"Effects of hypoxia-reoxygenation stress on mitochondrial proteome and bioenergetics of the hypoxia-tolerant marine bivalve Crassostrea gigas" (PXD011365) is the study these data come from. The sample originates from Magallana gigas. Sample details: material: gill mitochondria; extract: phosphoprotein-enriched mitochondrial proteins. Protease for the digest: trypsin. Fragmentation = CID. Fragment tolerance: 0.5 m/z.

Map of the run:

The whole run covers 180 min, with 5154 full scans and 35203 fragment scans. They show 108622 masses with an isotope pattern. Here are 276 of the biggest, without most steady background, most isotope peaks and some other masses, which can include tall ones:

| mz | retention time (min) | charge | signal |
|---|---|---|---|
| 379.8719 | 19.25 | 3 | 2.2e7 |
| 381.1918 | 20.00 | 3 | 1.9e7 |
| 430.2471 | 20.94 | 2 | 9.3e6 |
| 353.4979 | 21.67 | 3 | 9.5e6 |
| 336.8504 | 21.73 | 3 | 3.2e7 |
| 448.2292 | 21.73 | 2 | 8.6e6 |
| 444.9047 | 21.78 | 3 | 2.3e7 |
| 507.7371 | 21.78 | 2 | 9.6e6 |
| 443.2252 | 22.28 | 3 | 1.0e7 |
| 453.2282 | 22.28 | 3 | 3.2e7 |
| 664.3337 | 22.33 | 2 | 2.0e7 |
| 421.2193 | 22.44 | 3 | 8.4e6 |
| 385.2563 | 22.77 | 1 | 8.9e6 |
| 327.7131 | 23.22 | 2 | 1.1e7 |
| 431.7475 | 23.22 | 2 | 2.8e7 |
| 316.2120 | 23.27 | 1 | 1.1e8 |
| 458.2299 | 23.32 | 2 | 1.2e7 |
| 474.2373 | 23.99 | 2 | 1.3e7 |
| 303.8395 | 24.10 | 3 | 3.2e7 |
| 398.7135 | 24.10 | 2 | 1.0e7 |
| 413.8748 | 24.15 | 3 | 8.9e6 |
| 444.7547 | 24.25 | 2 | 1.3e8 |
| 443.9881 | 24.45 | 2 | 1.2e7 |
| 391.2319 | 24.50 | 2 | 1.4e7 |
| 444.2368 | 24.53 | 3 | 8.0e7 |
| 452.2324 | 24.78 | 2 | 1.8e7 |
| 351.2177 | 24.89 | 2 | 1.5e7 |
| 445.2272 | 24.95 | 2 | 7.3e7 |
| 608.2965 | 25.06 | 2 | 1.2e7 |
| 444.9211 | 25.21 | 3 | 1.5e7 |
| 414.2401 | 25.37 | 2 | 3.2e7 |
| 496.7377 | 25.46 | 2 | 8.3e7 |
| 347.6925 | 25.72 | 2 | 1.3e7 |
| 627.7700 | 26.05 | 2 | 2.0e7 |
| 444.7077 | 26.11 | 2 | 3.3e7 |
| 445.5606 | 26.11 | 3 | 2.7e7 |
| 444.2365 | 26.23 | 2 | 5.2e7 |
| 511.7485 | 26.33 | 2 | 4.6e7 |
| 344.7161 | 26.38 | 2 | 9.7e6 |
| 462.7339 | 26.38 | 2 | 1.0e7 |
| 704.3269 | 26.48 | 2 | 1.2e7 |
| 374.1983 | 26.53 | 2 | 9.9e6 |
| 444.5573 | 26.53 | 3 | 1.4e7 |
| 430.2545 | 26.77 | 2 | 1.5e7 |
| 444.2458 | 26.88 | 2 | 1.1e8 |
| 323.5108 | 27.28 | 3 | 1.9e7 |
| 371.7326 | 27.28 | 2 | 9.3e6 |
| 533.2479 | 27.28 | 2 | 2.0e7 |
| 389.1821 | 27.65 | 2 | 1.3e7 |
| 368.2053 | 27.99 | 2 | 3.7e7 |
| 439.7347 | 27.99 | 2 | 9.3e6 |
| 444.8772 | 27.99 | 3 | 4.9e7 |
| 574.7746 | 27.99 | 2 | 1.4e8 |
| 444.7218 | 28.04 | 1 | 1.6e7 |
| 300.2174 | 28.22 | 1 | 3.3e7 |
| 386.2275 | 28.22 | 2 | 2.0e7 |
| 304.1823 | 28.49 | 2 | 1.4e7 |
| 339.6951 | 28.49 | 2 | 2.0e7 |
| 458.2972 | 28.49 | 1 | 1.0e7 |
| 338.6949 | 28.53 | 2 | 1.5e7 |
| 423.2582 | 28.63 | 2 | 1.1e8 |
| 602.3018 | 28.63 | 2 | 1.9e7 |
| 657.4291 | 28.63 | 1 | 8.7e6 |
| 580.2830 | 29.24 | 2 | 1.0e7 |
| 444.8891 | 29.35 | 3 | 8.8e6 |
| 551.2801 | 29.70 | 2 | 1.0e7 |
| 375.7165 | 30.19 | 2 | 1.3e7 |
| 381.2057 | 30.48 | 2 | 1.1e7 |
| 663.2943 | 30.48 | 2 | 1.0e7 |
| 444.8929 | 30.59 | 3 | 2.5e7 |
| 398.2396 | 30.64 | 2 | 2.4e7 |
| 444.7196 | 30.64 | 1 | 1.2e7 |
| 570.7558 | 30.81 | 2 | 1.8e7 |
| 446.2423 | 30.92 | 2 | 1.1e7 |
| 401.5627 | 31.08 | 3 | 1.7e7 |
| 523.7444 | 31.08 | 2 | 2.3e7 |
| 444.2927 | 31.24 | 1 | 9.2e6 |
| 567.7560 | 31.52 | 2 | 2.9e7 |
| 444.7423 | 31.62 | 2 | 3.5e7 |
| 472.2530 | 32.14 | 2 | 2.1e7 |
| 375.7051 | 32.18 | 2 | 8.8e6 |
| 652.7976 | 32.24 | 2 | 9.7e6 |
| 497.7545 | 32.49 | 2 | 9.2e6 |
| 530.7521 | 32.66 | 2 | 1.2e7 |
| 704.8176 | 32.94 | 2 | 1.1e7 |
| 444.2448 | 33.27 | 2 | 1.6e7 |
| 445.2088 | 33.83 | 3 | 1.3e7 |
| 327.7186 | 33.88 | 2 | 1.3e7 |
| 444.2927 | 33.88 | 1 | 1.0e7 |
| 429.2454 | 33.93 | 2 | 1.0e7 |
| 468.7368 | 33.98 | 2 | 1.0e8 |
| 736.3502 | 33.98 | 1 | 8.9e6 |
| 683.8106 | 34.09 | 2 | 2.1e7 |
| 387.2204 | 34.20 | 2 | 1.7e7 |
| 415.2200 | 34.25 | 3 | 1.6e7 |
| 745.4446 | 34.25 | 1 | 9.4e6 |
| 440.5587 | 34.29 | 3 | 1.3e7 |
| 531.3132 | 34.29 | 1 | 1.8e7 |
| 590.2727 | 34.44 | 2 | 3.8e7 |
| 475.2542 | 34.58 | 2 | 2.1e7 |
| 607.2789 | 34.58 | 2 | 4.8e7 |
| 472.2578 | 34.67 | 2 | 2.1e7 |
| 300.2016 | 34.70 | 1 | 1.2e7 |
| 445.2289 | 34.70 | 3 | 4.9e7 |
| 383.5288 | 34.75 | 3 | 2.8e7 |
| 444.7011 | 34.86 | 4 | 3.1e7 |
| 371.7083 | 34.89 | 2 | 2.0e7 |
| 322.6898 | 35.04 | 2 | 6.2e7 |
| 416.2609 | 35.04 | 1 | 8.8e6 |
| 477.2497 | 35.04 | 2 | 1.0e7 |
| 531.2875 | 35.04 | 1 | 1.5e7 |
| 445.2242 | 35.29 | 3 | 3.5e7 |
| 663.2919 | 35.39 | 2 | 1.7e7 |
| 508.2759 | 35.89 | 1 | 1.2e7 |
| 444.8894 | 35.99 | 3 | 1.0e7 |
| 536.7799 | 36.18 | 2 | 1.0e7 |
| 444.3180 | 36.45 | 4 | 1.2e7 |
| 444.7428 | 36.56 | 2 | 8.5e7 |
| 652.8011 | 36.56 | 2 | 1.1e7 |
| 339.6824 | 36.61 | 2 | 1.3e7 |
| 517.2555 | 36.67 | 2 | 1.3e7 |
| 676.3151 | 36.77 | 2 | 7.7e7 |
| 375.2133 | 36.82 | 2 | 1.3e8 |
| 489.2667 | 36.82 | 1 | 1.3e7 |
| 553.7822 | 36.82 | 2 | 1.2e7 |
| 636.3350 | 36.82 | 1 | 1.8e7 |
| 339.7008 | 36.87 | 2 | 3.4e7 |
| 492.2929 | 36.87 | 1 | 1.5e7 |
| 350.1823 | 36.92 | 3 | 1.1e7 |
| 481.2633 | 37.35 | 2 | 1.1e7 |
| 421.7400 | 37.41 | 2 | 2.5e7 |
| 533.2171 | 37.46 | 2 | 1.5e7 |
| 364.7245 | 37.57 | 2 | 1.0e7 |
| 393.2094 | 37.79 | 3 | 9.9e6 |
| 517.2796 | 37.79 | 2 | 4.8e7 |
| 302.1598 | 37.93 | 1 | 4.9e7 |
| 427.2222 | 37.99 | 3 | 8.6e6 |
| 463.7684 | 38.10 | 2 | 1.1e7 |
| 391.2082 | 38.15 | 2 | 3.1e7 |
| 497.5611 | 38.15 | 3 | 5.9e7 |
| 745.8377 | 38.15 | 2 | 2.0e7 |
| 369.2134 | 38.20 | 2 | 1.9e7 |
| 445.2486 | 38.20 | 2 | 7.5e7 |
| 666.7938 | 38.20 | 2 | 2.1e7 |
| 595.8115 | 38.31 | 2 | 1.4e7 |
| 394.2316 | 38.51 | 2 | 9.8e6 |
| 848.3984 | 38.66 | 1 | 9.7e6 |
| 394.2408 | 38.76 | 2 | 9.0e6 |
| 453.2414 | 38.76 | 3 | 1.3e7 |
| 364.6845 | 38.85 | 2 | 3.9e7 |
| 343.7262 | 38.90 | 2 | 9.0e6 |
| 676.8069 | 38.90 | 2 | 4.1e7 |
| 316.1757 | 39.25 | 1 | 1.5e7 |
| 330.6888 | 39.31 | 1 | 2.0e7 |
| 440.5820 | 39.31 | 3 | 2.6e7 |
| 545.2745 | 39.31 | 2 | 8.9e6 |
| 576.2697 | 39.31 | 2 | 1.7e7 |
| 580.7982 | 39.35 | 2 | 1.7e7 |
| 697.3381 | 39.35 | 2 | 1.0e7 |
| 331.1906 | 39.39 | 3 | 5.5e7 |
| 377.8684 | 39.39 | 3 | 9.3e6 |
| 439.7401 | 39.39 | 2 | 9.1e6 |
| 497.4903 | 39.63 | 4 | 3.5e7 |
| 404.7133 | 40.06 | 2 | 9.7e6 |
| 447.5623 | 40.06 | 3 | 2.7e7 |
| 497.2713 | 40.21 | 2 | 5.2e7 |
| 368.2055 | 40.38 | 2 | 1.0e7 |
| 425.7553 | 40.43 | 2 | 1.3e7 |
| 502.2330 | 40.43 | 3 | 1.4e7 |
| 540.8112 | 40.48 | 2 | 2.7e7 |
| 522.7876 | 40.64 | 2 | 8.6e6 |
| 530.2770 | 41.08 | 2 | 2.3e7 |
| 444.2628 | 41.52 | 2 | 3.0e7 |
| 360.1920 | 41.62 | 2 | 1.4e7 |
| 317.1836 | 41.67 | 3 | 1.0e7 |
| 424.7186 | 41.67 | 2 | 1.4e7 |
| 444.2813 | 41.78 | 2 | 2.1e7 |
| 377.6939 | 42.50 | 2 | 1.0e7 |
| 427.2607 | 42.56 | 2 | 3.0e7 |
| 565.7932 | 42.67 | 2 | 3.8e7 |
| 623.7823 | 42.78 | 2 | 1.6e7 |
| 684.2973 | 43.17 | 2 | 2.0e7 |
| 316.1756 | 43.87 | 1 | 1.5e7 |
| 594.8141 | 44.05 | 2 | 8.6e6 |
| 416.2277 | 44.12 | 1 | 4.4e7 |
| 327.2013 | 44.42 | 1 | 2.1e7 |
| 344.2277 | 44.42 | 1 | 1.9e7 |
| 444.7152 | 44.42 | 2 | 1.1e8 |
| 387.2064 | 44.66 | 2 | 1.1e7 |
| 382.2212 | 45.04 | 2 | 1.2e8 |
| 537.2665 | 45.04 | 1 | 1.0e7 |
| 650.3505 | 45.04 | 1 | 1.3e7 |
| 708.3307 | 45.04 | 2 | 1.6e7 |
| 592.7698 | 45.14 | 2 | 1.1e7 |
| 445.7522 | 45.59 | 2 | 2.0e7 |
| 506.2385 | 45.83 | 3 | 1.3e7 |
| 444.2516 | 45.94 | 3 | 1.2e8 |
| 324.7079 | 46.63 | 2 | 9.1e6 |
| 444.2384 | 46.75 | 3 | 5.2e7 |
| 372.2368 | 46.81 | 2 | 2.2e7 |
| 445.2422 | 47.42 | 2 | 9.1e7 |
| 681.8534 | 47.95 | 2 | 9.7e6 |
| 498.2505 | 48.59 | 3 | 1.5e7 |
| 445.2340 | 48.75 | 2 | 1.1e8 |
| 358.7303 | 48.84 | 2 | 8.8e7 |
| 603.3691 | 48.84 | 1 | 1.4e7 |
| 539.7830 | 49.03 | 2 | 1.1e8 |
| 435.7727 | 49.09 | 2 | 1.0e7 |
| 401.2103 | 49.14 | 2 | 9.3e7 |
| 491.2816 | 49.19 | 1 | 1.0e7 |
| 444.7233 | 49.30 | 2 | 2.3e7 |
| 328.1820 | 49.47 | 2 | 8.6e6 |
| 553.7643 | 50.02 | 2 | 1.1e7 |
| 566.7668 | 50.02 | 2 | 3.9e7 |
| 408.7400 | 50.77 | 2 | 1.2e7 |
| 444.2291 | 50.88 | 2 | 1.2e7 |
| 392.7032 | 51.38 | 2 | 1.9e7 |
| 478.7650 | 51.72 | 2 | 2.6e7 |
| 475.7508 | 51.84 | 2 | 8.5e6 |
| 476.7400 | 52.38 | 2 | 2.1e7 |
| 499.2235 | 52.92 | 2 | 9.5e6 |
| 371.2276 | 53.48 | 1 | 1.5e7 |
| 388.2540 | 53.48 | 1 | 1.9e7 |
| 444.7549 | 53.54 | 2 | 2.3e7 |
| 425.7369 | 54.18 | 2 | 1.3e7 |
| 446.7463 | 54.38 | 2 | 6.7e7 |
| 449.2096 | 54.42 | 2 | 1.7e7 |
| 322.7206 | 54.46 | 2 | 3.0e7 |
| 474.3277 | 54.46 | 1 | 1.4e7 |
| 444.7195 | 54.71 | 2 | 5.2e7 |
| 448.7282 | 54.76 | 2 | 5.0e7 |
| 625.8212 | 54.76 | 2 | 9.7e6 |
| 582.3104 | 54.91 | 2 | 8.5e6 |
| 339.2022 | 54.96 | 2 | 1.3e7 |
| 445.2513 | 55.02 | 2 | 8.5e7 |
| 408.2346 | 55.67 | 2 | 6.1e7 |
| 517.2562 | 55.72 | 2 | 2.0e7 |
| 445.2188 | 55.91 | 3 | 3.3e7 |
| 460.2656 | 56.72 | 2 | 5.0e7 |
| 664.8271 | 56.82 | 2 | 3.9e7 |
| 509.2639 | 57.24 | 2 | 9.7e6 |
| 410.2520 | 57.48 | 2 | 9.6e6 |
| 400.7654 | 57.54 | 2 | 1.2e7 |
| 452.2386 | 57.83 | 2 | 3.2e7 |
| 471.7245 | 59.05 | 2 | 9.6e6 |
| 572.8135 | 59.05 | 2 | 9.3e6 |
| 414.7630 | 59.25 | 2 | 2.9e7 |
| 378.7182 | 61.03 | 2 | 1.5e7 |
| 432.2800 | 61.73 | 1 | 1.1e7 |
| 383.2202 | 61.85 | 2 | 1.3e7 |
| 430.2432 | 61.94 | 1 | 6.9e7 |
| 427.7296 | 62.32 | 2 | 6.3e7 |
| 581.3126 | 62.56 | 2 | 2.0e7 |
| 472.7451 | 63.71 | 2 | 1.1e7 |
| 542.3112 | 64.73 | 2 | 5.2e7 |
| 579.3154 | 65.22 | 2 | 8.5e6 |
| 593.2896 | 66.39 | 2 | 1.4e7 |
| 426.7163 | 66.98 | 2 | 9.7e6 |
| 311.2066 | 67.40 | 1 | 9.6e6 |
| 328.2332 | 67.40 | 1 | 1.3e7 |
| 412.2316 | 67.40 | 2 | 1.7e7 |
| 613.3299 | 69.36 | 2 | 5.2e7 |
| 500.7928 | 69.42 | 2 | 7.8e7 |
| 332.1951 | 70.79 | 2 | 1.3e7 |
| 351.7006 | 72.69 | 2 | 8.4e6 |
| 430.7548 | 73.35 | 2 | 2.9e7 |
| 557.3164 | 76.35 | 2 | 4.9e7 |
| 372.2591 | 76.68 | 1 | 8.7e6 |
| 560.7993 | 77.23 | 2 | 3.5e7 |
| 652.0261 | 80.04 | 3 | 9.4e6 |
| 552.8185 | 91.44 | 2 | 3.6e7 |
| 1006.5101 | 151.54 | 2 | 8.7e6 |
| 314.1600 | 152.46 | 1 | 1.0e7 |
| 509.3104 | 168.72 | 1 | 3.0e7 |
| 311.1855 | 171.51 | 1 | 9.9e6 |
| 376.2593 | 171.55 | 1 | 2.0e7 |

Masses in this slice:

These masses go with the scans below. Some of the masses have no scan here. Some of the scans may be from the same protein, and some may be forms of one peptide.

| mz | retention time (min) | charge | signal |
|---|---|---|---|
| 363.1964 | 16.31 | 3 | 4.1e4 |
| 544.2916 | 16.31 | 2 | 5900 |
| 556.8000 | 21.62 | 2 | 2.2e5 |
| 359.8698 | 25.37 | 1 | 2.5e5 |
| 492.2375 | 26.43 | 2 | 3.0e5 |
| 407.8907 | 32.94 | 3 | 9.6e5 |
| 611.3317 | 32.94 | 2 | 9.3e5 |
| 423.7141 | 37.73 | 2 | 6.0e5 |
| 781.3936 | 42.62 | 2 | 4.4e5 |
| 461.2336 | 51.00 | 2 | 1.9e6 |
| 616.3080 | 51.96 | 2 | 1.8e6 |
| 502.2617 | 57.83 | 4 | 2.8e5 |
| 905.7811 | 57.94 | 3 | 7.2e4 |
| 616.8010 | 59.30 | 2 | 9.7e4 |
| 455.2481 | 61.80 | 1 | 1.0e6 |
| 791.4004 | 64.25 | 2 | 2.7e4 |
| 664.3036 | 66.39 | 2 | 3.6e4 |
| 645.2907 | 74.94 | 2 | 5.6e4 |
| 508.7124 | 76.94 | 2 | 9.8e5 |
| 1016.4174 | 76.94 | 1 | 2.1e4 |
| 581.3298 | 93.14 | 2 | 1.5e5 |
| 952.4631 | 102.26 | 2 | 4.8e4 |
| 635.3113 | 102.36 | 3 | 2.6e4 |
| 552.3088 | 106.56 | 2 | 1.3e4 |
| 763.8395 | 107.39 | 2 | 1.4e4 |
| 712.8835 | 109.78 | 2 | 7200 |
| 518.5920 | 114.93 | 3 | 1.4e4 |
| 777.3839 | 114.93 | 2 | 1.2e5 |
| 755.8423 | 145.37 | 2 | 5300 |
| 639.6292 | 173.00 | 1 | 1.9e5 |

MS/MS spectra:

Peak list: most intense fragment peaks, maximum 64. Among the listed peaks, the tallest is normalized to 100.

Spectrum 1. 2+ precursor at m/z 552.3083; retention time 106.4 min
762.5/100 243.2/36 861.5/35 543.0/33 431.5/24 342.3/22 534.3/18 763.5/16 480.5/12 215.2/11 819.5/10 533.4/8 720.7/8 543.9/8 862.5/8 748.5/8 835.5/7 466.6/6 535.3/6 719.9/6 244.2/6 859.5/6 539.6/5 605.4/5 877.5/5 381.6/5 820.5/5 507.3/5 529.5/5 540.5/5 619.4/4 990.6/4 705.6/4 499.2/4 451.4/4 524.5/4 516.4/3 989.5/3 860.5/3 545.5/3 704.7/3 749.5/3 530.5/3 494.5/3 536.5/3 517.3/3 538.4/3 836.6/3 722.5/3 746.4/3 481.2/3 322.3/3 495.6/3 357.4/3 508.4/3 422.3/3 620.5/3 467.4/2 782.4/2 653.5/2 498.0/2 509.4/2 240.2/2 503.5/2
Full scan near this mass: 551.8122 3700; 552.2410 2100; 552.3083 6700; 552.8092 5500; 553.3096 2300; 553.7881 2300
Candidate: IEVPTLFER
Certainty: 99%
From: Selenocysteine-specific elongation factor (A0A8W8JMC5, Magallana gigas)
Ions assigned:
- y3+, 451.4
- y6+, 762.5
- y7+, 861.5
- y7++, 431.5
- y8+, 990.6
- b2+, 243.2
- b3+, 342.3
- b6+, 653.5
- a2+, 215.2
- precursor-H2O++, 543.0
- y6+ isotope, 763.5
- y7+ isotope, 862.5

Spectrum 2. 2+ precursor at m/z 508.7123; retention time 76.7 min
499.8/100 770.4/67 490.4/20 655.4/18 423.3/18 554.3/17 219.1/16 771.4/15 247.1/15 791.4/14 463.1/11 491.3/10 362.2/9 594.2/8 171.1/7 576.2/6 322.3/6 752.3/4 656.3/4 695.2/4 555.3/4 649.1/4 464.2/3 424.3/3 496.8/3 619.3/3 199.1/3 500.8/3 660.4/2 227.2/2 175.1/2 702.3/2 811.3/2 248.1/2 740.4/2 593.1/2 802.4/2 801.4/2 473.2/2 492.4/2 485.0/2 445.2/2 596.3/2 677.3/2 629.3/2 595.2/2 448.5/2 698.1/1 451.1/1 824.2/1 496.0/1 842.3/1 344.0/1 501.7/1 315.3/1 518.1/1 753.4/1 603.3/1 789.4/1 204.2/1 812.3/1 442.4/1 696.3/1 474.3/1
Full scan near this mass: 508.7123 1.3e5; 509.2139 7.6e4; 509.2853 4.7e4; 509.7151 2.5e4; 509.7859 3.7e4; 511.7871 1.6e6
Candidate: DMDTMTFR
Certainty: 99%
From: methylmalonate-semialdehyde dehydrogenase (CoA acylating) (CGI_10016140, K1R252, Magallana gigas)
Ions assigned:
- y1+, 175.1
- y2+, 322.3
- y3+, 423.3
- y4+, 554.3
- y5+, 655.4
- y6+, 770.4
- b2+, 247.1
- b3+, 362.2
- b4+, 463.1
- b5+, 594.2
- b6+, 695.2
- y6-H2O+, 752.3
- b5-H2O+, 576.2
- a2+, 219.1
- precursor-H2O++, 499.8
- y3+ isotope, 424.3
- b4+ isotope, 464.2
- y4+ isotope, 555.3
- b5+ isotope, 595.2
- y5+ isotope, 656.3
- b6+ isotope, 696.3
- y6+ isotope, 771.4

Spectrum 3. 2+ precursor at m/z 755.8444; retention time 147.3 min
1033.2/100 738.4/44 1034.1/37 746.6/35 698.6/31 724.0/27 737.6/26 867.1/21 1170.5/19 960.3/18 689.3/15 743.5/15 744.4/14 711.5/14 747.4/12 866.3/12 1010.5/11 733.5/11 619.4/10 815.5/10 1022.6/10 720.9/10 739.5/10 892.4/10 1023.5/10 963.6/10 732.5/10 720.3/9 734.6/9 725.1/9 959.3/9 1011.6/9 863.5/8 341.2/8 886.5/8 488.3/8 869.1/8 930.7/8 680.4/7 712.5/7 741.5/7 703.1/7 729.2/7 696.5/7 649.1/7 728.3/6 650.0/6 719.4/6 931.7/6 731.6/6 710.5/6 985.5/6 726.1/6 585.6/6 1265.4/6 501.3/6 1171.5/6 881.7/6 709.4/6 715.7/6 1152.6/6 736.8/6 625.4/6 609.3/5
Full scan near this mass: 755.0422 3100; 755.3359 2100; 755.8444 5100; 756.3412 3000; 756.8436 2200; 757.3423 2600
Candidate: DPGAC(+57.02)M(+15.99)MLMELVK
Certainty: 90%
Alternative assignments: DPGAC(+57.02)MM(+15.99)LMELVK (10%)
The fragments leave the site open.
From: methylmalonate-semialdehyde dehydrogenase (CoA acylating) (CGI_10016140, K1R252, Magallana gigas)
Ions assigned under the best match:
- y4+, 488.3
- y5+, 619.4
- y6+, 732.5
- y7+, 863.5
- y8+, 1010.5
- y9+, 1170.5
- y12++, 698.6
- b5+, 501.3
- b8+, 892.4
- b11+, 1265.4
- b4+ or y3-H2O+, 341.2
- precursor-H2O++, 746.6
- y8+ isotope, 1011.6
- y9+ isotope, 1171.5

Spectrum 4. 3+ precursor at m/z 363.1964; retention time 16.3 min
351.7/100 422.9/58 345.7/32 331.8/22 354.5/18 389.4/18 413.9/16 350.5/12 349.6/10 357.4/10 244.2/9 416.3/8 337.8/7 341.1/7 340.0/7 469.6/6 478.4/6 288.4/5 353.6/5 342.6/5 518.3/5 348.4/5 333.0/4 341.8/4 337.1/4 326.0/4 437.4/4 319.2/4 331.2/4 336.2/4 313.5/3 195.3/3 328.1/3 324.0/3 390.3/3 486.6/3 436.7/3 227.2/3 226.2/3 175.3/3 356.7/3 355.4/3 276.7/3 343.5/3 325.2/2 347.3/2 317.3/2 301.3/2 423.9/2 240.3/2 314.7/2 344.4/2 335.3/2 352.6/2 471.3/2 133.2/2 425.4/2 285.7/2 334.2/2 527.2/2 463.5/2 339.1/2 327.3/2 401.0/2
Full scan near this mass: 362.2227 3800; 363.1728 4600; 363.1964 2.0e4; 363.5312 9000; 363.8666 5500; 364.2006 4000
Candidate: DQKPTETLR
Certainty: 99%
From: Uncharacterized protein (A0A8W8K1U8, Magallana gigas)
Ions assigned:
- y1+, 175.3
- y2+, 288.4
- y3+, 389.4
- y7++, 422.9
- b2+, 244.2
- b6++, 350.5
- y7-H2O++, 413.9
- precursor-H2O+++, 357.4
- y3+ isotope, 390.3

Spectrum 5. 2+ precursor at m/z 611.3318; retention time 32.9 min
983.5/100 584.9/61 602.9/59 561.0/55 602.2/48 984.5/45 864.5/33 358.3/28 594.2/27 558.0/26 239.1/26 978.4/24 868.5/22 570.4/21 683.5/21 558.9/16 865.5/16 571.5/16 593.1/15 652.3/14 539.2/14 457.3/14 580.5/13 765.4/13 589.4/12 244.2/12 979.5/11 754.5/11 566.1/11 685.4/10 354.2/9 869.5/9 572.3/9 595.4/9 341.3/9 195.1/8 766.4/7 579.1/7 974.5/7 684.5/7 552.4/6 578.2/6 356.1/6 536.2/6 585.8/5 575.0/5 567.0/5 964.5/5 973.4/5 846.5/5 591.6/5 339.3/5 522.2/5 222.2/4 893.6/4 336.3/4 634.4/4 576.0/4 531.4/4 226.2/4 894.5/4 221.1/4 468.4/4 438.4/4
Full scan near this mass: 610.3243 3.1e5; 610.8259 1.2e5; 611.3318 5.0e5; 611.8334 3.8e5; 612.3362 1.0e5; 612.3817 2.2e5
Candidate: THDNALLVNPK
Certainty: 99%
From: AN1-type zinc finger protein 6 (A0A8W8P276, Magallana gigas)
Ions assigned:
- y2+, 244.2
- y3+, 358.3
- y4+, 457.3
- y5+, 570.4
- y6+, 683.5
- y7+, 754.5
- y8+, 868.5
- y9+, 983.5
- y10++, 561.0
- b2+, 239.1
- b3+, 354.2
- b5+, 539.2
- b6+, 652.3
- b7+, 765.4
- b8+, 864.5
- b9+, 978.4
- y2-H2O+, 226.2
- b2-H2O+, 221.1
- b5-NH3+, 522.2
- b6-H2O+, 634.4
- b8-H2O+, 846.5
- precursor-H2O++, 602.2
- y6+ isotope, 684.5
- b7+ isotope, 766.4
- b8+ isotope, 865.5
- y8+ isotope, 869.5
- b9+ isotope, 979.5
- y9+ isotope, 984.5

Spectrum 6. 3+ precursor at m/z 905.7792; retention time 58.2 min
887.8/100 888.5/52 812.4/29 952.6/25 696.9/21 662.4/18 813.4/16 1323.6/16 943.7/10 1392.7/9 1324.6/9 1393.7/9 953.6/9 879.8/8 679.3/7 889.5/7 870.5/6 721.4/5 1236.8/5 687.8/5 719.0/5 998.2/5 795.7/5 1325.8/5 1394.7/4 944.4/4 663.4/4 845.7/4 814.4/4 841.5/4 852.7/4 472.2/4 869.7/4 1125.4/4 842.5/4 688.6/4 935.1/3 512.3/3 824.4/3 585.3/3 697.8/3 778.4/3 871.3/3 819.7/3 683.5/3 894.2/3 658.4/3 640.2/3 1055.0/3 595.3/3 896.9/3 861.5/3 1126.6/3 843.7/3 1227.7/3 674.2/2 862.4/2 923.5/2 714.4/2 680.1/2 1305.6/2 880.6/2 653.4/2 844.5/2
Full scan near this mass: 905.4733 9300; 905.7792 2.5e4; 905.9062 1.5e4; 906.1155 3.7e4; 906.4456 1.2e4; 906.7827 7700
Candidate: none found

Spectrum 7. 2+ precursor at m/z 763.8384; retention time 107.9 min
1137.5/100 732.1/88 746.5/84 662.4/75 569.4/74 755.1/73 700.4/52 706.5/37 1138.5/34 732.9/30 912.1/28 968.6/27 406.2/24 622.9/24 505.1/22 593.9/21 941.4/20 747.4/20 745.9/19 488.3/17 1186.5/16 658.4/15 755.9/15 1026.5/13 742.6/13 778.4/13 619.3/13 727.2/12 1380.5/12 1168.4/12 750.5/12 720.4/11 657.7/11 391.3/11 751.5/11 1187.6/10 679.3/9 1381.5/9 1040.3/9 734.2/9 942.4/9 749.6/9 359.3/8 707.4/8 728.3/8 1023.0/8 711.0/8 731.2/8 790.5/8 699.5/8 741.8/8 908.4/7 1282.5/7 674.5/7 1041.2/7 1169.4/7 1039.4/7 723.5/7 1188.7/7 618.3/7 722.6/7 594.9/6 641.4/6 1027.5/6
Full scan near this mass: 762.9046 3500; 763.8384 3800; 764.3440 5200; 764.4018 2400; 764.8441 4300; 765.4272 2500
Against scan 3, the neutral mass is about 15.99 Da heavier. The peaks in common include scan 3's y4+, y5+ and y6+. Moved by the same mass, divided by the ion's charge: scan 3's b8+ to 908.4, y8+ to 1026.5, y9+ to 1186.5, y12++ to 706.5.
Candidate: DPGAC(+57.02)M(+15.99)M(+15.99)LMELVK
Certainty: 99%
From: methylmalonate-semialdehyde dehydrogenase (CoA acylating) (CGI_10016140, K1R252, Magallana gigas)
Ions assigned:
- y3+, 359.3
- y4+, 488.3
- y5+, 619.3
- y6+, 732.1
- y8+, 1026.5
- y9+, 1186.5
- y9++, 593.9
- y11++, 657.7
- y12++, 706.5
- b8+, 908.4
- b9+, 1039.4
- b10+, 1168.4
- b12+, 1380.5
- precursor-H2O++, 755.1
- y6+ isotope, 732.9
- y8+ isotope, 1027.5
- y9+ isotope, 1187.6
- b12+ isotope, 1381.5

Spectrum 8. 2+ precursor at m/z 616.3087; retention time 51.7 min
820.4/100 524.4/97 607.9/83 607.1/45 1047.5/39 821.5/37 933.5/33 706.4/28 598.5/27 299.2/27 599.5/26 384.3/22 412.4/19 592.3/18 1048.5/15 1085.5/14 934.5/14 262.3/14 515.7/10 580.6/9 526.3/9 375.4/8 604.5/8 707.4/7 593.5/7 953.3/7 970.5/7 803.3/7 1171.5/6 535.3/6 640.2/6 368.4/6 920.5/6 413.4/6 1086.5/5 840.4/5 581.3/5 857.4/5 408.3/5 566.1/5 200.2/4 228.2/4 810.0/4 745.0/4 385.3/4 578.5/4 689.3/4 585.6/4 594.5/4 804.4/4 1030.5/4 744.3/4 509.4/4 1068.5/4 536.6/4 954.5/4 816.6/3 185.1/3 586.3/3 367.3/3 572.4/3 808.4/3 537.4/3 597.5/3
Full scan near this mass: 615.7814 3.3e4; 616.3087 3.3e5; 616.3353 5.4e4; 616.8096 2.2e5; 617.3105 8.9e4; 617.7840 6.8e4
Candidate: ALNINNGC(+57.02)LDK
Certainty: 99%
From: Tetraspanin (A0A8W8NIE7, Magallana gigas)
Ions assigned:
- y2+, 262.3
- y3+, 375.4
- y4+, 535.3
- y5+, 592.3
- y6+, 706.4
- y7+, 820.4
- y8+, 933.5
- y9+, 1047.5
- y9++, 524.4
- b2+, 185.1
- b3+, 299.2
- b4+, 412.4
- b5+, 526.3
- b6+, 640.2
- b8+, 857.4
- b9+, 970.5
- b10+, 1085.5
- y6-NH3+, 689.3
- y7-NH3+, 803.3
- y9-NH3+, 1030.5
- b8-NH3+, 840.4
- b10-NH3+, 1068.5
- a4+, 384.3
- precursor-H2O++, 607.1
- b4+ isotope, 413.4
- y5+ isotope, 593.5
- y6+ isotope, 707.4
- y7-NH3+ isotope, 804.4
- y7+ isotope, 821.5
- y8+ isotope, 934.5
- y9+ isotope, 1048.5
- b10+ isotope, 1086.5

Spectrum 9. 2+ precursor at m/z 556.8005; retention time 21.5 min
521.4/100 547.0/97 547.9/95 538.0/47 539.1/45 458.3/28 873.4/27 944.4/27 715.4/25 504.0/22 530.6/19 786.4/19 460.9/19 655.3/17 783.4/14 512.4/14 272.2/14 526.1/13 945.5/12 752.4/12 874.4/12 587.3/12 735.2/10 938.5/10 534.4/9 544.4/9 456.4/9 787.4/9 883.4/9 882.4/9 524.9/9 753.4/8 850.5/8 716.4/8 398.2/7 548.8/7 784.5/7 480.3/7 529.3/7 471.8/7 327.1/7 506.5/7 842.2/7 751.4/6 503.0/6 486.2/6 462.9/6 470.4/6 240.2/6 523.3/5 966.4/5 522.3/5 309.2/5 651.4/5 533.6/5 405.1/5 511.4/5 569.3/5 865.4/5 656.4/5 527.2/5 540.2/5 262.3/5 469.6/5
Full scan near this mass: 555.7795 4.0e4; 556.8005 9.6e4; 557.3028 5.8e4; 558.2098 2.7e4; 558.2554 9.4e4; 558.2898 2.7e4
Candidate: APASAQEPLTK
Certainty: 99%
From: ATP-citrate synthase (A0A8W8J5S9, Magallana gigas)
Ions assigned:
- y4+, 458.3
- y5+, 587.3
- y6+, 715.4
- y7+, 786.4
- y8+, 873.4
- y9+, 944.4
- y10++, 521.4
- b3+, 240.2
- b4+, 327.1
- b5+, 398.2
- b6+, 526.1
- b7+, 655.3
- b8+, 752.4
- b9+, 865.4
- b10+, 966.4
- y5-H2O+, 569.3
- y10-H2O++, 512.4
- b4-H2O+, 309.2
- b8-NH3+, 735.2
- a10+, 938.5
- b6+ isotope, 527.2
- b7+ isotope, 656.4
- y6+ isotope, 716.4
- y7+ isotope, 787.4
- y8+ isotope, 874.4
- y9+ isotope, 945.5

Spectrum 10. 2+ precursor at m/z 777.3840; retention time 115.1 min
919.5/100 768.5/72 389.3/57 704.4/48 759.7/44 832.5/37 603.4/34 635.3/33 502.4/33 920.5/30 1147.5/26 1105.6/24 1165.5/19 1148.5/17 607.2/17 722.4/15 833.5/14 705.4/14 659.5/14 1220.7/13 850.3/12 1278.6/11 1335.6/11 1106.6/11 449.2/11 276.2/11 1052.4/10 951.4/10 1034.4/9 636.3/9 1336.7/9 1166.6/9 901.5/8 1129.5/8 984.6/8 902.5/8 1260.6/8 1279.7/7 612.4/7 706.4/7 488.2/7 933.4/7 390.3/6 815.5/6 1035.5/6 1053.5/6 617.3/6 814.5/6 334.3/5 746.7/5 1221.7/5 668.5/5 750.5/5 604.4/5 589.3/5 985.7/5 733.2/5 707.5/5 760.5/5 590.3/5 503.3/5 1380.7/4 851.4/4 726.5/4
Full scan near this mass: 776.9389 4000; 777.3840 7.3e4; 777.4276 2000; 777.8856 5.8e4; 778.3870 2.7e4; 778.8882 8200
Candidate: AFDDWSQTTILTR
Certainty: 99%
From: methylmalonate-semialdehyde dehydrogenase (CoA acylating) (CGI_10016140, K1R252, Magallana gigas)
Ions assigned:
- y2+, 276.2
- y3+, 389.3
- y4+, 502.4
- y5+, 603.4
- y6+, 704.4
- y7+, 832.5
- y8+, 919.5
- y9+, 1105.6
- y10+, 1220.7
- y11+, 1335.6
- y11++, 668.5
- b3+, 334.3
- b4+, 449.2
- b5+, 635.3
- b6+, 722.4
- b7+, 850.3
- b8+, 951.4
- b9+, 1052.4
- b10+, 1165.5
- b11+, 1278.6
- y7-H2O+, 814.5
- y7-NH3+, 815.5
- y8-H2O+, 901.5
- y11-H2O++, 659.5
- b5-H2O+, 617.3
- b8-H2O+, 933.4
- b9-H2O+, 1034.4
- b10-H2O+, 1147.5
- b11-H2O+, 1260.6
- a5+, 607.2
- precursor-H2O++, 768.5
- y3+ isotope, 390.3
- y4+ isotope, 503.3
- y5+ isotope, 604.4
- b5+ isotope, 636.3
- y6+ isotope, 705.4
- y7+ isotope, 833.5
- b7+ isotope, 851.4
- y8+ isotope, 920.5
- b9+ isotope, 1053.5
- y9+ isotope, 1106.6
- b10+ isotope, 1166.6
- y10+ isotope, 1221.7
- b11+ isotope, 1279.7
- y11+ isotope, 1336.7

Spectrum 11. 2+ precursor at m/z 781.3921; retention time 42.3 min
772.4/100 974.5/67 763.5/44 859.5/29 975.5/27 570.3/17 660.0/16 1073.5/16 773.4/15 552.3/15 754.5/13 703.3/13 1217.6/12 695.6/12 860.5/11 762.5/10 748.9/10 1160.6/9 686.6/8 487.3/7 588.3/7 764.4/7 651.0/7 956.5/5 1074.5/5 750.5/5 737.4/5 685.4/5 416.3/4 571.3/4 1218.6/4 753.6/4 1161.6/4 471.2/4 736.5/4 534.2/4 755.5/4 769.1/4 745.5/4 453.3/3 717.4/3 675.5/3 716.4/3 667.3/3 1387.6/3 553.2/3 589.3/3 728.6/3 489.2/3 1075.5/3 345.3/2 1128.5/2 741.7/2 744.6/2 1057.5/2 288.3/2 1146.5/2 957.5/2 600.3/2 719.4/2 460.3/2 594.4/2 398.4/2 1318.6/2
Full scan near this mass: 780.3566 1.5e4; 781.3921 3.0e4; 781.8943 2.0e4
Candidate: unidentified

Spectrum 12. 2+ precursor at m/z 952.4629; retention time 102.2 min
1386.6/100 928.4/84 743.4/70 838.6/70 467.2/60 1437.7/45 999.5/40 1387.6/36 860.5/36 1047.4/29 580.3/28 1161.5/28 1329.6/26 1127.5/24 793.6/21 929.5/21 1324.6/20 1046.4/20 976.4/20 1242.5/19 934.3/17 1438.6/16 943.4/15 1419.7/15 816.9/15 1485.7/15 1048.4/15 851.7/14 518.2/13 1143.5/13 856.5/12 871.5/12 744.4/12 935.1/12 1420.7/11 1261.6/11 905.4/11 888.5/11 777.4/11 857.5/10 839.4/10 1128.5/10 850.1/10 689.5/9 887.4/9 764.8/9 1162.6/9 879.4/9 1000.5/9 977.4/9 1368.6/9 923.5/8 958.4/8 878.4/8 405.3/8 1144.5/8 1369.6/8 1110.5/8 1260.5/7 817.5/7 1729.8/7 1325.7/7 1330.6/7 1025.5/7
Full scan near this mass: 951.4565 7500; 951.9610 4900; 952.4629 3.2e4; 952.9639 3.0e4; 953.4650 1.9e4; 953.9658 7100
Candidate: AISFVGSDQAGQYIYER
Certainty: 99%
From: methylmalonate-semialdehyde dehydrogenase (CoA acylating) (CGI_10016140, K1R252, Magallana gigas)
Ions assigned:
- y3+, 467.2
- y4+, 580.3
- y5+, 743.4
- y6+, 871.5
- y7+, 928.4
- y8+, 999.5
- y9+, 1127.5
- y10+, 1242.5
- y11+, 1329.6
- y12+, 1386.6
- y13+, 1485.7
- y14++, 816.9
- y15++, 860.5
- b5+, 518.2
- b8+, 777.4
- b9+, 905.4
- b10+, 976.4
- b12+, 1161.5
- b13+, 1324.6
- b14+, 1437.7
- b16+, 1729.8
- y9-NH3+, 1110.5
- y12-H2O+, 1368.6
- b9-H2O+, 887.4
- b9-NH3+, 888.5
- b10-H2O+, 958.4
- b12-H2O+, 1143.5
- b14-H2O+, 1419.7
- precursor-H2O++, 943.4
- y5+ isotope, 744.4
- y7+ isotope, 929.5
- b10+ isotope, 977.4
- y8+ isotope, 1000.5
- y9+ isotope, 1128.5
- b12+ isotope, 1162.6
- b13+ isotope, 1325.7
- y11+ isotope, 1330.6
- y12+ isotope, 1387.6
- b14+ isotope, 1438.6

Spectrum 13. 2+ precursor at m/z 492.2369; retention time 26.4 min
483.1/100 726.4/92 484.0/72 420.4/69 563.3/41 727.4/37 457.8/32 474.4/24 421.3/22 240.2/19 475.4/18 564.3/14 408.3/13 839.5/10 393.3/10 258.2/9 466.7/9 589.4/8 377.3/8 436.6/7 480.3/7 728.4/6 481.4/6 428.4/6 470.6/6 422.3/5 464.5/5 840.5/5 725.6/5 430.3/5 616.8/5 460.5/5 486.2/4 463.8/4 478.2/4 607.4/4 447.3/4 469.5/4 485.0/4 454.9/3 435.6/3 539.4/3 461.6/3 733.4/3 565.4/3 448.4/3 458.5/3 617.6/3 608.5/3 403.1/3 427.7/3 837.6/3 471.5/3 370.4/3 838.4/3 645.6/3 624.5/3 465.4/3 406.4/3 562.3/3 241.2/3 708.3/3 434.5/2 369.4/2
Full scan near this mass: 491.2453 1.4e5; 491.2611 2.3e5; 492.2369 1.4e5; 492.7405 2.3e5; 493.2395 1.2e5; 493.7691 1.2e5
Candidate: GSIYADTEK
Certainty: 90%
Alternative assignments: GSIYEDATK (5%)
Different peptides fit this precursor.
From: a variant or close relative of C1q domain-containing protein (A0A8W8JHM7, Magallana gigas)
Ions assigned under the best match:
- y3+, 377.3
- y5+, 563.3
- y6+, 726.4
- y7+, 839.5
- y7++, 420.4
- b3+, 258.2
- b4+, 421.3
- b6+, 607.4
- b8+, 837.6
- b3-H2O+, 240.2
- b6-H2O+, 589.4
- a4+, 393.3
- b5-H2O+ or y4-H2O+, 474.4
- precursor-H2O++, 483.1
- b4+ isotope, 422.3
- y5+ isotope, 564.3
- y6+ isotope, 727.4
- y7+ isotope, 840.5

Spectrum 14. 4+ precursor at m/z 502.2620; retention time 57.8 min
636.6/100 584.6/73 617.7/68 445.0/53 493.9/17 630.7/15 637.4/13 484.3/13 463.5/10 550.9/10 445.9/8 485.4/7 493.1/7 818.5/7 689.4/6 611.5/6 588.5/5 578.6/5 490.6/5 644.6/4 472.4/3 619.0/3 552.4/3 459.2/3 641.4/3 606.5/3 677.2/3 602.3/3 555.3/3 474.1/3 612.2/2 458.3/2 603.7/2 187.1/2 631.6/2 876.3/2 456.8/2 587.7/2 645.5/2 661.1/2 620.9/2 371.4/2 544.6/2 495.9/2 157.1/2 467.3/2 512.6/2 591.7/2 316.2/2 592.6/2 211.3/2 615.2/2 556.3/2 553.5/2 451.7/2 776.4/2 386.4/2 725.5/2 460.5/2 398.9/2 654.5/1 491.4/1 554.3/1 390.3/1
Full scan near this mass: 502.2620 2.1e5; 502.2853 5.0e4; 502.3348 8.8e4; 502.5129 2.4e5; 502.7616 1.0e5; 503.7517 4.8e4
Candidate: VGVTDNTHTTAIAAVEAAHK
Certainty: 99%
From: Pyruvate kinase (CGI_10007560, K1QRW8, Magallana gigas)
Ions assigned:
- y5+, 555.3
- y16+++, 550.9
- y17+++, 584.6
- y18+++, 617.7
- y19+++, 636.6
- b5+, 472.4
- b9++, 463.5
- b13++, 641.4
- y19-H2O+++ or y19-NH3+++, 630.7

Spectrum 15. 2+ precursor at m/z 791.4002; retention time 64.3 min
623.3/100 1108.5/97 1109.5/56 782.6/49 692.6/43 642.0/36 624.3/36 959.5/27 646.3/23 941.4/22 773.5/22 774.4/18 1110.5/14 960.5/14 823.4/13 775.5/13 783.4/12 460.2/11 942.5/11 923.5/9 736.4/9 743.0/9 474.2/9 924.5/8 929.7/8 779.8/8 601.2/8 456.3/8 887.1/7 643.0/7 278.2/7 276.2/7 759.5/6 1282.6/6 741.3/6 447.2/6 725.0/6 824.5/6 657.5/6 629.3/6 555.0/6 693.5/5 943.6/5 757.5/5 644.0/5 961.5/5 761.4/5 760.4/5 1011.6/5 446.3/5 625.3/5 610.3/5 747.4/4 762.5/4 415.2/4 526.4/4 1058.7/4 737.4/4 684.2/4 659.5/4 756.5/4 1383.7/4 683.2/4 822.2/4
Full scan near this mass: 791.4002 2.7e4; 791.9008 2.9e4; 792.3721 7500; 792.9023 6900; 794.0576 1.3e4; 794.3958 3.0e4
Candidate: VVTC(+71.04)PSTSIPSYTR
Certainty: 90%
From: Pyruvate kinase (CGI_10007560, K1QRW8, Magallana gigas)
Ions assigned:
- y2+, 276.2
- y4+, 526.4
- y5+, 623.3
- y6+, 736.4
- y7+, 823.4
- y8+, 924.5
- y9+, 1011.6
- y10+, 1108.5
- y10++, 555.0
- y11+, 1282.6
- y11++, 642.0
- y12+, 1383.7
- y12++, 692.6
- b4+, 474.2
- b7+, 759.5
- b9+, 959.5
- b4-H2O+, 456.3
- b7-H2O+, 741.3
- b9-H2O+, 941.4
- a4+, 446.3
- precursor-H2O++, 782.6
- y5+ isotope, 624.3
- y6+ isotope, 737.4
- y7+ isotope, 824.5
- b9-H2O+ isotope, 942.5
- b9+ isotope, 960.5
- y10+ isotope, 1109.5

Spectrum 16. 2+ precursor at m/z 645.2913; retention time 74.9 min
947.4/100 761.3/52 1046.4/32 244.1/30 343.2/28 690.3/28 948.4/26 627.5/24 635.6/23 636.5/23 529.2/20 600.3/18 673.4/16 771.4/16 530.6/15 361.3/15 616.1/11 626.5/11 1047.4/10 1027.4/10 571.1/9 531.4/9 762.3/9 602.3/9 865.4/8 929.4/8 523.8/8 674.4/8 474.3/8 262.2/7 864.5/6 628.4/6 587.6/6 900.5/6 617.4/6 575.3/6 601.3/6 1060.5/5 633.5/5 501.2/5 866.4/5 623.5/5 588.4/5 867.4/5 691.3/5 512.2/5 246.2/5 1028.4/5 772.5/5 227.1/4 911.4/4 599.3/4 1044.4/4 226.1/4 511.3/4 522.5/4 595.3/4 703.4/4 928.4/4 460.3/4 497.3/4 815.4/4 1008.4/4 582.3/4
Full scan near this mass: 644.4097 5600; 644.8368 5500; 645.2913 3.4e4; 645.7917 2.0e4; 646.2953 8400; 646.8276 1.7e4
Candidate: DQVWADDVDAR
Certainty: 99%
From: Pyruvate kinase (CGI_10007560, K1QRW8, Magallana gigas)
Ions assigned:
- y2+, 246.2
- y3+, 361.3
- y4+, 460.3
- y5+, 575.3
- y6+, 690.3
- y7+, 761.3
- y8+, 947.4
- y8++, 474.3
- y9+, 1046.4
- y9++, 523.8
- b2+, 244.1
- b4+, 529.2
- b5+, 600.3
- b8+, 929.4
- b9+, 1044.4
- b2-H2O+, 226.1
- b2-NH3+, 227.1
- b4-H2O+, 511.3
- b4-NH3+, 512.2
- b5-H2O+, 582.3
- b8-H2O+, 911.4
- b9-NH3+, 1027.4
- a4+, 501.2
- b3+ or y3-H2O+, 343.2
- b5+ isotope, 601.3
- y6+ isotope, 691.3
- y7+ isotope, 762.3
- y8+ isotope, 948.4
- y9+ isotope, 1047.4

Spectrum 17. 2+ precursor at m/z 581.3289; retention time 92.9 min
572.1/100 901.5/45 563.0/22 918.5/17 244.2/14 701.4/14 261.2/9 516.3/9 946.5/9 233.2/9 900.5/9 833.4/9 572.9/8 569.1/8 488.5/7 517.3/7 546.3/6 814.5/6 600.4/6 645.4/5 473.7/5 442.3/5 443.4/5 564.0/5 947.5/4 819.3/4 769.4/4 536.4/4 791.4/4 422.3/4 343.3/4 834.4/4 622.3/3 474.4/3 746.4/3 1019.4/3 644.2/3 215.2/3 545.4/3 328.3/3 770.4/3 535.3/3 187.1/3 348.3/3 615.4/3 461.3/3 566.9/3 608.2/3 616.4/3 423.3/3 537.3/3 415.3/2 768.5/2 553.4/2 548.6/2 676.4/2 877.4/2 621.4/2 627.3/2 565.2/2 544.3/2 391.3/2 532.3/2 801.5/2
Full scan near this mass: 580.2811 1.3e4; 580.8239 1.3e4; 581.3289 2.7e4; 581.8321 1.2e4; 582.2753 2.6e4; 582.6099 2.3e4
Candidate: FLSLTDAAVPK
Certainty: 99%
From: Fibrillin-2 (CGI_10027530, K1QGK1, Magallana gigas)
Ions assigned:
- y2+, 244.2
- y3+, 343.3
- y6+, 600.4
- y7+, 701.4
- y8+, 814.5
- y9+, 901.5
- b2+, 261.2
- b3+, 348.3
- b4+, 461.3
- b9+, 918.5
- b5-H2O+, 544.3
- b8-H2O+, 801.5
- b9-H2O+, 900.5
- a2+, 233.2
- a8+, 791.4
- precursor-H2O++, 572.1

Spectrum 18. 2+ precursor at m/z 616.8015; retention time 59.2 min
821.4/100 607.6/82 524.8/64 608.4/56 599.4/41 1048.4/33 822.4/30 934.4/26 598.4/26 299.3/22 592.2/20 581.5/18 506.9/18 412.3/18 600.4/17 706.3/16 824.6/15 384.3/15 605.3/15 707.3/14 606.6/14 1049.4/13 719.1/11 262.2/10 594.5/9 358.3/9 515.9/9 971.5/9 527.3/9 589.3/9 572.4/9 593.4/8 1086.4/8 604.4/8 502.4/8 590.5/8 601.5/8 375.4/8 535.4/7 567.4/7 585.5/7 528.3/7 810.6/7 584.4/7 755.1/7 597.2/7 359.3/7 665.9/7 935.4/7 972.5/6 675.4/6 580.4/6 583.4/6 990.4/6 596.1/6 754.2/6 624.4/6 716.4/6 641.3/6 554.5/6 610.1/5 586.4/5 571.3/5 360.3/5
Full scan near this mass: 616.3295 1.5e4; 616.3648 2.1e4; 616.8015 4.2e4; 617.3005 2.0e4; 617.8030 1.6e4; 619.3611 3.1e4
Relative to scan 8, the neutral mass is about 0.99 Da heavier. Shared peaks include that scan's b3+, b4+, y2+, y3+, y4+, y5+, y6+ and y9++.
Candidate: ALNIN(+0.98)NGC(+57.02)LDK
Certainty: 50%
Alternative assignments: ALNINN(+0.98)GC(+57.02)LDK (50%)
The fragments leave the site open.
From: Tetraspanin (A0A8W8NIE7, Magallana gigas)
Ions assigned under the best match:
- y2+, 262.2
- y3+, 375.4
- y4+, 535.4
- y5+, 592.2
- y6+, 706.3
- y7+, 821.4
- y8+, 934.4
- y9+, 1048.4
- y9++, 524.8
- y10++, 581.5
- b3+, 299.3
- b4+, 412.3
- b5+, 527.3
- b6+, 641.3
- b9+, 971.5
- b10+, 1086.4
- y3-NH3+, 358.3
- b6-NH3+, 624.4
- a4+, 384.3
- precursor-H2O++, 607.6
- y5+ isotope, 593.4
- y7+ isotope, 822.4
- y8+ isotope, 935.4
- b9+ isotope, 972.5
- y9+ isotope, 1049.4

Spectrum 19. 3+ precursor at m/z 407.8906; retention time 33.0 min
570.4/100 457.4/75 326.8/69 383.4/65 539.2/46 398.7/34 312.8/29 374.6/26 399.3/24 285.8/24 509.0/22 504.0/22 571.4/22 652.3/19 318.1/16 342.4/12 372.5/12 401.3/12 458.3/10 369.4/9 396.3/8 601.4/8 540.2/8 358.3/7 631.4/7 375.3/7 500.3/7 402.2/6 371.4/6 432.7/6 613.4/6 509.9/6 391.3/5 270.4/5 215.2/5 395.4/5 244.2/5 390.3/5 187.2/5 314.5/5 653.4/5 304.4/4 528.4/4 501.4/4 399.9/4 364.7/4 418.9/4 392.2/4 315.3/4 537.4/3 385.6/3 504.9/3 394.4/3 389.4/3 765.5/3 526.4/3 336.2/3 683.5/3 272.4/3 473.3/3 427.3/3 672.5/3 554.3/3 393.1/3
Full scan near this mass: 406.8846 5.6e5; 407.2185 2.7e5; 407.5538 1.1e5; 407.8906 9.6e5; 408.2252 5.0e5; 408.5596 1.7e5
The same neutral mass as scan 5, in a different charge state and at about the same time. Shared peaks include that scan's b5+, b6+, b7+, y2+, y3+, y4+, y5+ and y6+.
Candidate: THDNALLVNPK
Certainty: 95%
From: AN1-type zinc finger protein 6 (A0A8W8P276, Magallana gigas)
Ions assigned:
- y2+, 244.2
- y3+, 358.3
- y4+, 457.4
- y5+, 570.4
- y5++, 285.8
- y6+, 683.5
- y6++, 342.4
- b5+, 539.2
- b6+, 652.3
- b6++, 326.8
- b7+, 765.5
- b7++, 383.4
- b8++, 432.7
- b3-H2O+, 336.2
- y4+ isotope, 458.3
- b5+ isotope, 540.2
- y5+ isotope, 571.4
- b6+ isotope, 653.4

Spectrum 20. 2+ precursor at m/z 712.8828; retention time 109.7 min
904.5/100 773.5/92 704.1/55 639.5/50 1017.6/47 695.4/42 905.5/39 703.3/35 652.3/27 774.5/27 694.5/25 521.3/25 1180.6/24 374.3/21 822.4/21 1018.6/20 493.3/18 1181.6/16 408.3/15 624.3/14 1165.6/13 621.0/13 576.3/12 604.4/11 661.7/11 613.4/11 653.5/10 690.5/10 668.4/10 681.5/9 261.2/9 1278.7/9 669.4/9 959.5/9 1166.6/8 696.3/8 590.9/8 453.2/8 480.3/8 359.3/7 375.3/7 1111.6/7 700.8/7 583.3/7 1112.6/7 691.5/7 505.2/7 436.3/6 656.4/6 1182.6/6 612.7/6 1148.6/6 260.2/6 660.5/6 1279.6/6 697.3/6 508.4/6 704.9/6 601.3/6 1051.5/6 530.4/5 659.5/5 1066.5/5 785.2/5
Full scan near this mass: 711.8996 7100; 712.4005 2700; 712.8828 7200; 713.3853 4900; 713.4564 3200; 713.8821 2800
Candidate: FPYLMGGNSVVLK
Certainty: 99%
From: Glycosyl transferase CAP10 domain-containing protein (A0A8W8JUZ7, Magallana gigas)
Ions assigned:
- y2+, 260.2
- y3+, 359.3
- y6+, 659.5
- y8+, 773.5
- y9+, 904.5
- y10+, 1017.6
- y11+, 1180.6
- y11++, 590.9
- y12++, 639.5
- b3+, 408.3
- b4+, 521.3
- b5+, 652.3
- b10+, 1066.5
- b11+, 1165.6
- b12+, 1278.7
- b11-NH3+, 1148.6
- a4+, 493.3
- a5+, 624.3
- precursor-H2O++, 704.1
- b5+ isotope, 653.5
- y8+ isotope, 774.5
- y9+ isotope, 905.5
- y10+ isotope, 1018.6
- b11+ isotope, 1166.6
- y11+ isotope, 1181.6
- b12+ isotope, 1279.6

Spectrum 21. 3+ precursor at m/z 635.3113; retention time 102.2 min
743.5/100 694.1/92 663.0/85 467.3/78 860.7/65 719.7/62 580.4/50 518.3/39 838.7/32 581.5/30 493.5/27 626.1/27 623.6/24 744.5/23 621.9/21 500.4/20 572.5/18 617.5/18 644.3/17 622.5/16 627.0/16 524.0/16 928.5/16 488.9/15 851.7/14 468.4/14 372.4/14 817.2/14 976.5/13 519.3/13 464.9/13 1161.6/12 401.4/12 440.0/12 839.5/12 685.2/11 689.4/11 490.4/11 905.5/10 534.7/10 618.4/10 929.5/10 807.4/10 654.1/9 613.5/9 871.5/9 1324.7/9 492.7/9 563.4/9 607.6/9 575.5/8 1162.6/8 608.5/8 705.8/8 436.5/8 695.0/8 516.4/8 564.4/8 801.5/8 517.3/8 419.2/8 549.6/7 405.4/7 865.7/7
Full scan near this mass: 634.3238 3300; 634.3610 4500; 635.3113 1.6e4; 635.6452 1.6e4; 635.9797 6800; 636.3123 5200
Same neutral mass as scan 12, in a different charge state and at about the same time. Shared peaks include scan 12's b12+, b13+, y3+, y4+, y6+, y7+, y14++ and y15++.
Candidate: AISFVGSDQAGQYIYER
Certainty: 99%
From: methylmalonate-semialdehyde dehydrogenase (CoA acylating) (CGI_10016140, K1R252, Magallana gigas)
Ions assigned:
- y3+, 467.3
- y4+, 580.4
- y5++, 372.4
- y6+, 871.5
- y6++, 436.5
- y7+, 928.5
- y7++, 464.9
- y10++, 621.9
- y12++, 694.1
- y14++, 817.2
- y15++, 860.7
- b4+, 419.2
- b5+, 518.3
- b6+, 575.5
- b9+, 905.5
- b10+, 976.5
- b10++, 488.9
- b12+, 1161.6
- b13+, 1324.7
- b13++, 663.0
- b14++, 719.7
- b16++, 865.7
- b4-H2O+, 401.4
- b7-H2O+, 644.3
- b12-H2O++, 572.5
- b13-H2O++, 654.1
- a5+, 490.4
- b5-H2O+ or y8++, 500.4
- y5+ or y13++, 743.5
- y3+ isotope, 468.4
- b5+ isotope, 519.3
- y7+ isotope, 929.5
- b12+ isotope, 1162.6

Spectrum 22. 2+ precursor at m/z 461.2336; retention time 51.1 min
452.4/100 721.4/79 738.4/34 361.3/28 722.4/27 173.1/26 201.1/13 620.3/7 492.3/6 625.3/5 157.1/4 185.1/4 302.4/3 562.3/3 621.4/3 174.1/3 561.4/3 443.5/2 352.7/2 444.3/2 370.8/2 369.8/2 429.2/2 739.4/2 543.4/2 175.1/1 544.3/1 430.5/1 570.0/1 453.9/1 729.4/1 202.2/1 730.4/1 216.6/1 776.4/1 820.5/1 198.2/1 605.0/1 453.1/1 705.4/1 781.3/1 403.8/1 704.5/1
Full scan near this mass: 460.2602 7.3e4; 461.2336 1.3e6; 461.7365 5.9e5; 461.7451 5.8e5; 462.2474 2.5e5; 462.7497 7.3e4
Candidate: TVTQMWR
Certainty: 99%
From: methylmalonate-semialdehyde dehydrogenase (CoA acylating) (CGI_10016140, K1R252, Magallana gigas)
Ions assigned:
- y2+, 361.3
- y3+, 492.3
- y4+, 620.3
- y5+, 721.4
- b2+, 201.1
- b3+, 302.4
- b5+, 561.4
- y1-H2O+, 157.1
- a2+, 173.1
- precursor-H2O++, 452.4
- y4+ isotope, 621.4
- y5+ isotope, 722.4

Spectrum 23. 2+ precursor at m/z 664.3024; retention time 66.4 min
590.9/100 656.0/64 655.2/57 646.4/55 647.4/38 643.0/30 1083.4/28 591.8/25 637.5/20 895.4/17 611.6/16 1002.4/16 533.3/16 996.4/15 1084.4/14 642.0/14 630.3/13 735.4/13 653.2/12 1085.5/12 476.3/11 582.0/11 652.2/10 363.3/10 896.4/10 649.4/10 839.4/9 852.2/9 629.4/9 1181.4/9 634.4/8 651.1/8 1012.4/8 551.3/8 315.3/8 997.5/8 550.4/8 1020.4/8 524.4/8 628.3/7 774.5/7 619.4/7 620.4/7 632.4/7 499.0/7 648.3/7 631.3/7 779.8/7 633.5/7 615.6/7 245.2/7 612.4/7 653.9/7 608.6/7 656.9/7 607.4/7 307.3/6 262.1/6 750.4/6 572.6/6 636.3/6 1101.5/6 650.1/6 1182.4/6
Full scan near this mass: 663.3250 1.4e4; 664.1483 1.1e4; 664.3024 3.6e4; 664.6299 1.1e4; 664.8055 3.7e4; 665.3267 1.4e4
Candidate: FPSTC(+57.02)C(+57.02)VLTDK
Certainty: 99%
From: Tetraspanin (A0A8W8NH91, Magallana gigas)
Ions assigned:
- y2+, 262.1
- y3+, 363.3
- y4+, 476.3
- y6+, 735.4
- y7+, 895.4
- y8+, 996.4
- y9+, 1083.4
- y10++, 590.9
- b2+, 245.2
- b7+, 852.2
- b10+, 1181.4
- y9-H2O++, 533.3
- precursor-H2O++, 655.2
- y7+ isotope, 896.4
- y8+ isotope, 997.5
- y9+ isotope, 1084.4
- b10+ isotope, 1182.4

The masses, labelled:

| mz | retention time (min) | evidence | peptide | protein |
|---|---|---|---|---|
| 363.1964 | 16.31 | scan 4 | DQKPTETLR | Uncharacterized protein (A0A8W8K1U8) |
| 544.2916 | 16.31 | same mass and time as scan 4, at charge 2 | DQKPTETLR | Uncharacterized protein (A0A8W8K1U8) |
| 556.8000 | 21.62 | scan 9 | APASAQEPLTK | ATP-citrate synthase (A0A8W8J5S9) |
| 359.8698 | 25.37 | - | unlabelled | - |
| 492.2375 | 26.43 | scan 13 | GSIYADTEK | a variant or close relative of C1q domain-containing protein (A0A8W8JHM7) |
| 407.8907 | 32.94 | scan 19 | THDNALLVNPK | AN1-type zinc finger protein 6 (A0A8W8P276) |
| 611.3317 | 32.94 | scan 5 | THDNALLVNPK | AN1-type zinc finger protein 6 (A0A8W8P276) |
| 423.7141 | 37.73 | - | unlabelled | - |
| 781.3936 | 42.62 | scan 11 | unlabelled | - |
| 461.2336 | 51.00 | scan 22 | TVTQMWR | methylmalonate-semialdehyde dehydrogenase (CoA acylating) (K1R252) |
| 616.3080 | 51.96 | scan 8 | ALNINNGC(+57.02)LDK | Tetraspanin (A0A8W8NIE7) |
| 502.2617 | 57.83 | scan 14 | VGVTDNTHTTAIAAVEAAHK | Pyruvate kinase (K1QRW8) |
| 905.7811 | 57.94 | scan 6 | unlabelled | - |
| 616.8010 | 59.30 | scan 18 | ALNIN(+0.98)NGC(+57.02)LDK (site uncertain) | Tetraspanin (A0A8W8NIE7) |
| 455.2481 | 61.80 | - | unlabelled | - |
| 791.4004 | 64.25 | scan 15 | VVTC(+71.04)PSTSIPSYTR | Pyruvate kinase (K1QRW8) |
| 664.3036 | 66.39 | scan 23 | FPSTC(+57.02)C(+57.02)VLTDK | Tetraspanin (A0A8W8NH91) |
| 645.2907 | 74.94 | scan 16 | DQVWADDVDAR | Pyruvate kinase (K1QRW8) |
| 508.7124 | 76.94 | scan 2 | DMDTMTFR | methylmalonate-semialdehyde dehydrogenase (CoA acylating) (K1R252) |
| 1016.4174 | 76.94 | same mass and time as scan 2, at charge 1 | DMDTMTFR | methylmalonate-semialdehyde dehydrogenase (CoA acylating) (K1R252) |
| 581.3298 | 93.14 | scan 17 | FLSLTDAAVPK | Fibrillin-2 (K1QGK1) |
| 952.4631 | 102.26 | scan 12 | AISFVGSDQAGQYIYER | methylmalonate-semialdehyde dehydrogenase (CoA acylating) (K1R252) |
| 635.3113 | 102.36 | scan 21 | AISFVGSDQAGQYIYER | methylmalonate-semialdehyde dehydrogenase (CoA acylating) (K1R252) |
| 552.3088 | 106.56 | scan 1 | IEVPTLFER | Selenocysteine-specific elongation factor (A0A8W8JMC5) |
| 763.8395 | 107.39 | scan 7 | DPGAC(+57.02)M(+15.99)M(+15.99)LMELVK | methylmalonate-semialdehyde dehydrogenase (CoA acylating) (K1R252) |
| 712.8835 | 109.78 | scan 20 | FPYLMGGNSVVLK | Glycosyl transferase CAP10 domain-containing protein (A0A8W8JUZ7) |
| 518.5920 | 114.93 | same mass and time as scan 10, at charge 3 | AFDDWSQTTILTR | methylmalonate-semialdehyde dehydrogenase (CoA acylating) (K1R252) |
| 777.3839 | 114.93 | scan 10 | AFDDWSQTTILTR | methylmalonate-semialdehyde dehydrogenase (CoA acylating) (K1R252) |
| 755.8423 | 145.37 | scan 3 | DPGAC(+57.02)M(+15.99)MLMELVK (site uncertain) | methylmalonate-semialdehyde dehydrogenase (CoA acylating) (K1R252) |
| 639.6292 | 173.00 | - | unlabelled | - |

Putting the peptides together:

- Scans 2, 3, 7, 10, 12, 21 and 22: 5 peptides of methylmalonate-semialdehyde dehydrogenase (CoA acylating) (CGI_10016140, K1R252, Magallana gigas). These scans cover residues 80-92, 157-164, 205-217, 247-263 and 502-508 of its 525 residues.
- Scans 14, 15 and 16: 3 peptides of Pyruvate kinase (CGI_10007560, K1QRW8, Magallana gigas). These scans cover residues 379-398, 455-465 and 503-516 of its 530 residues.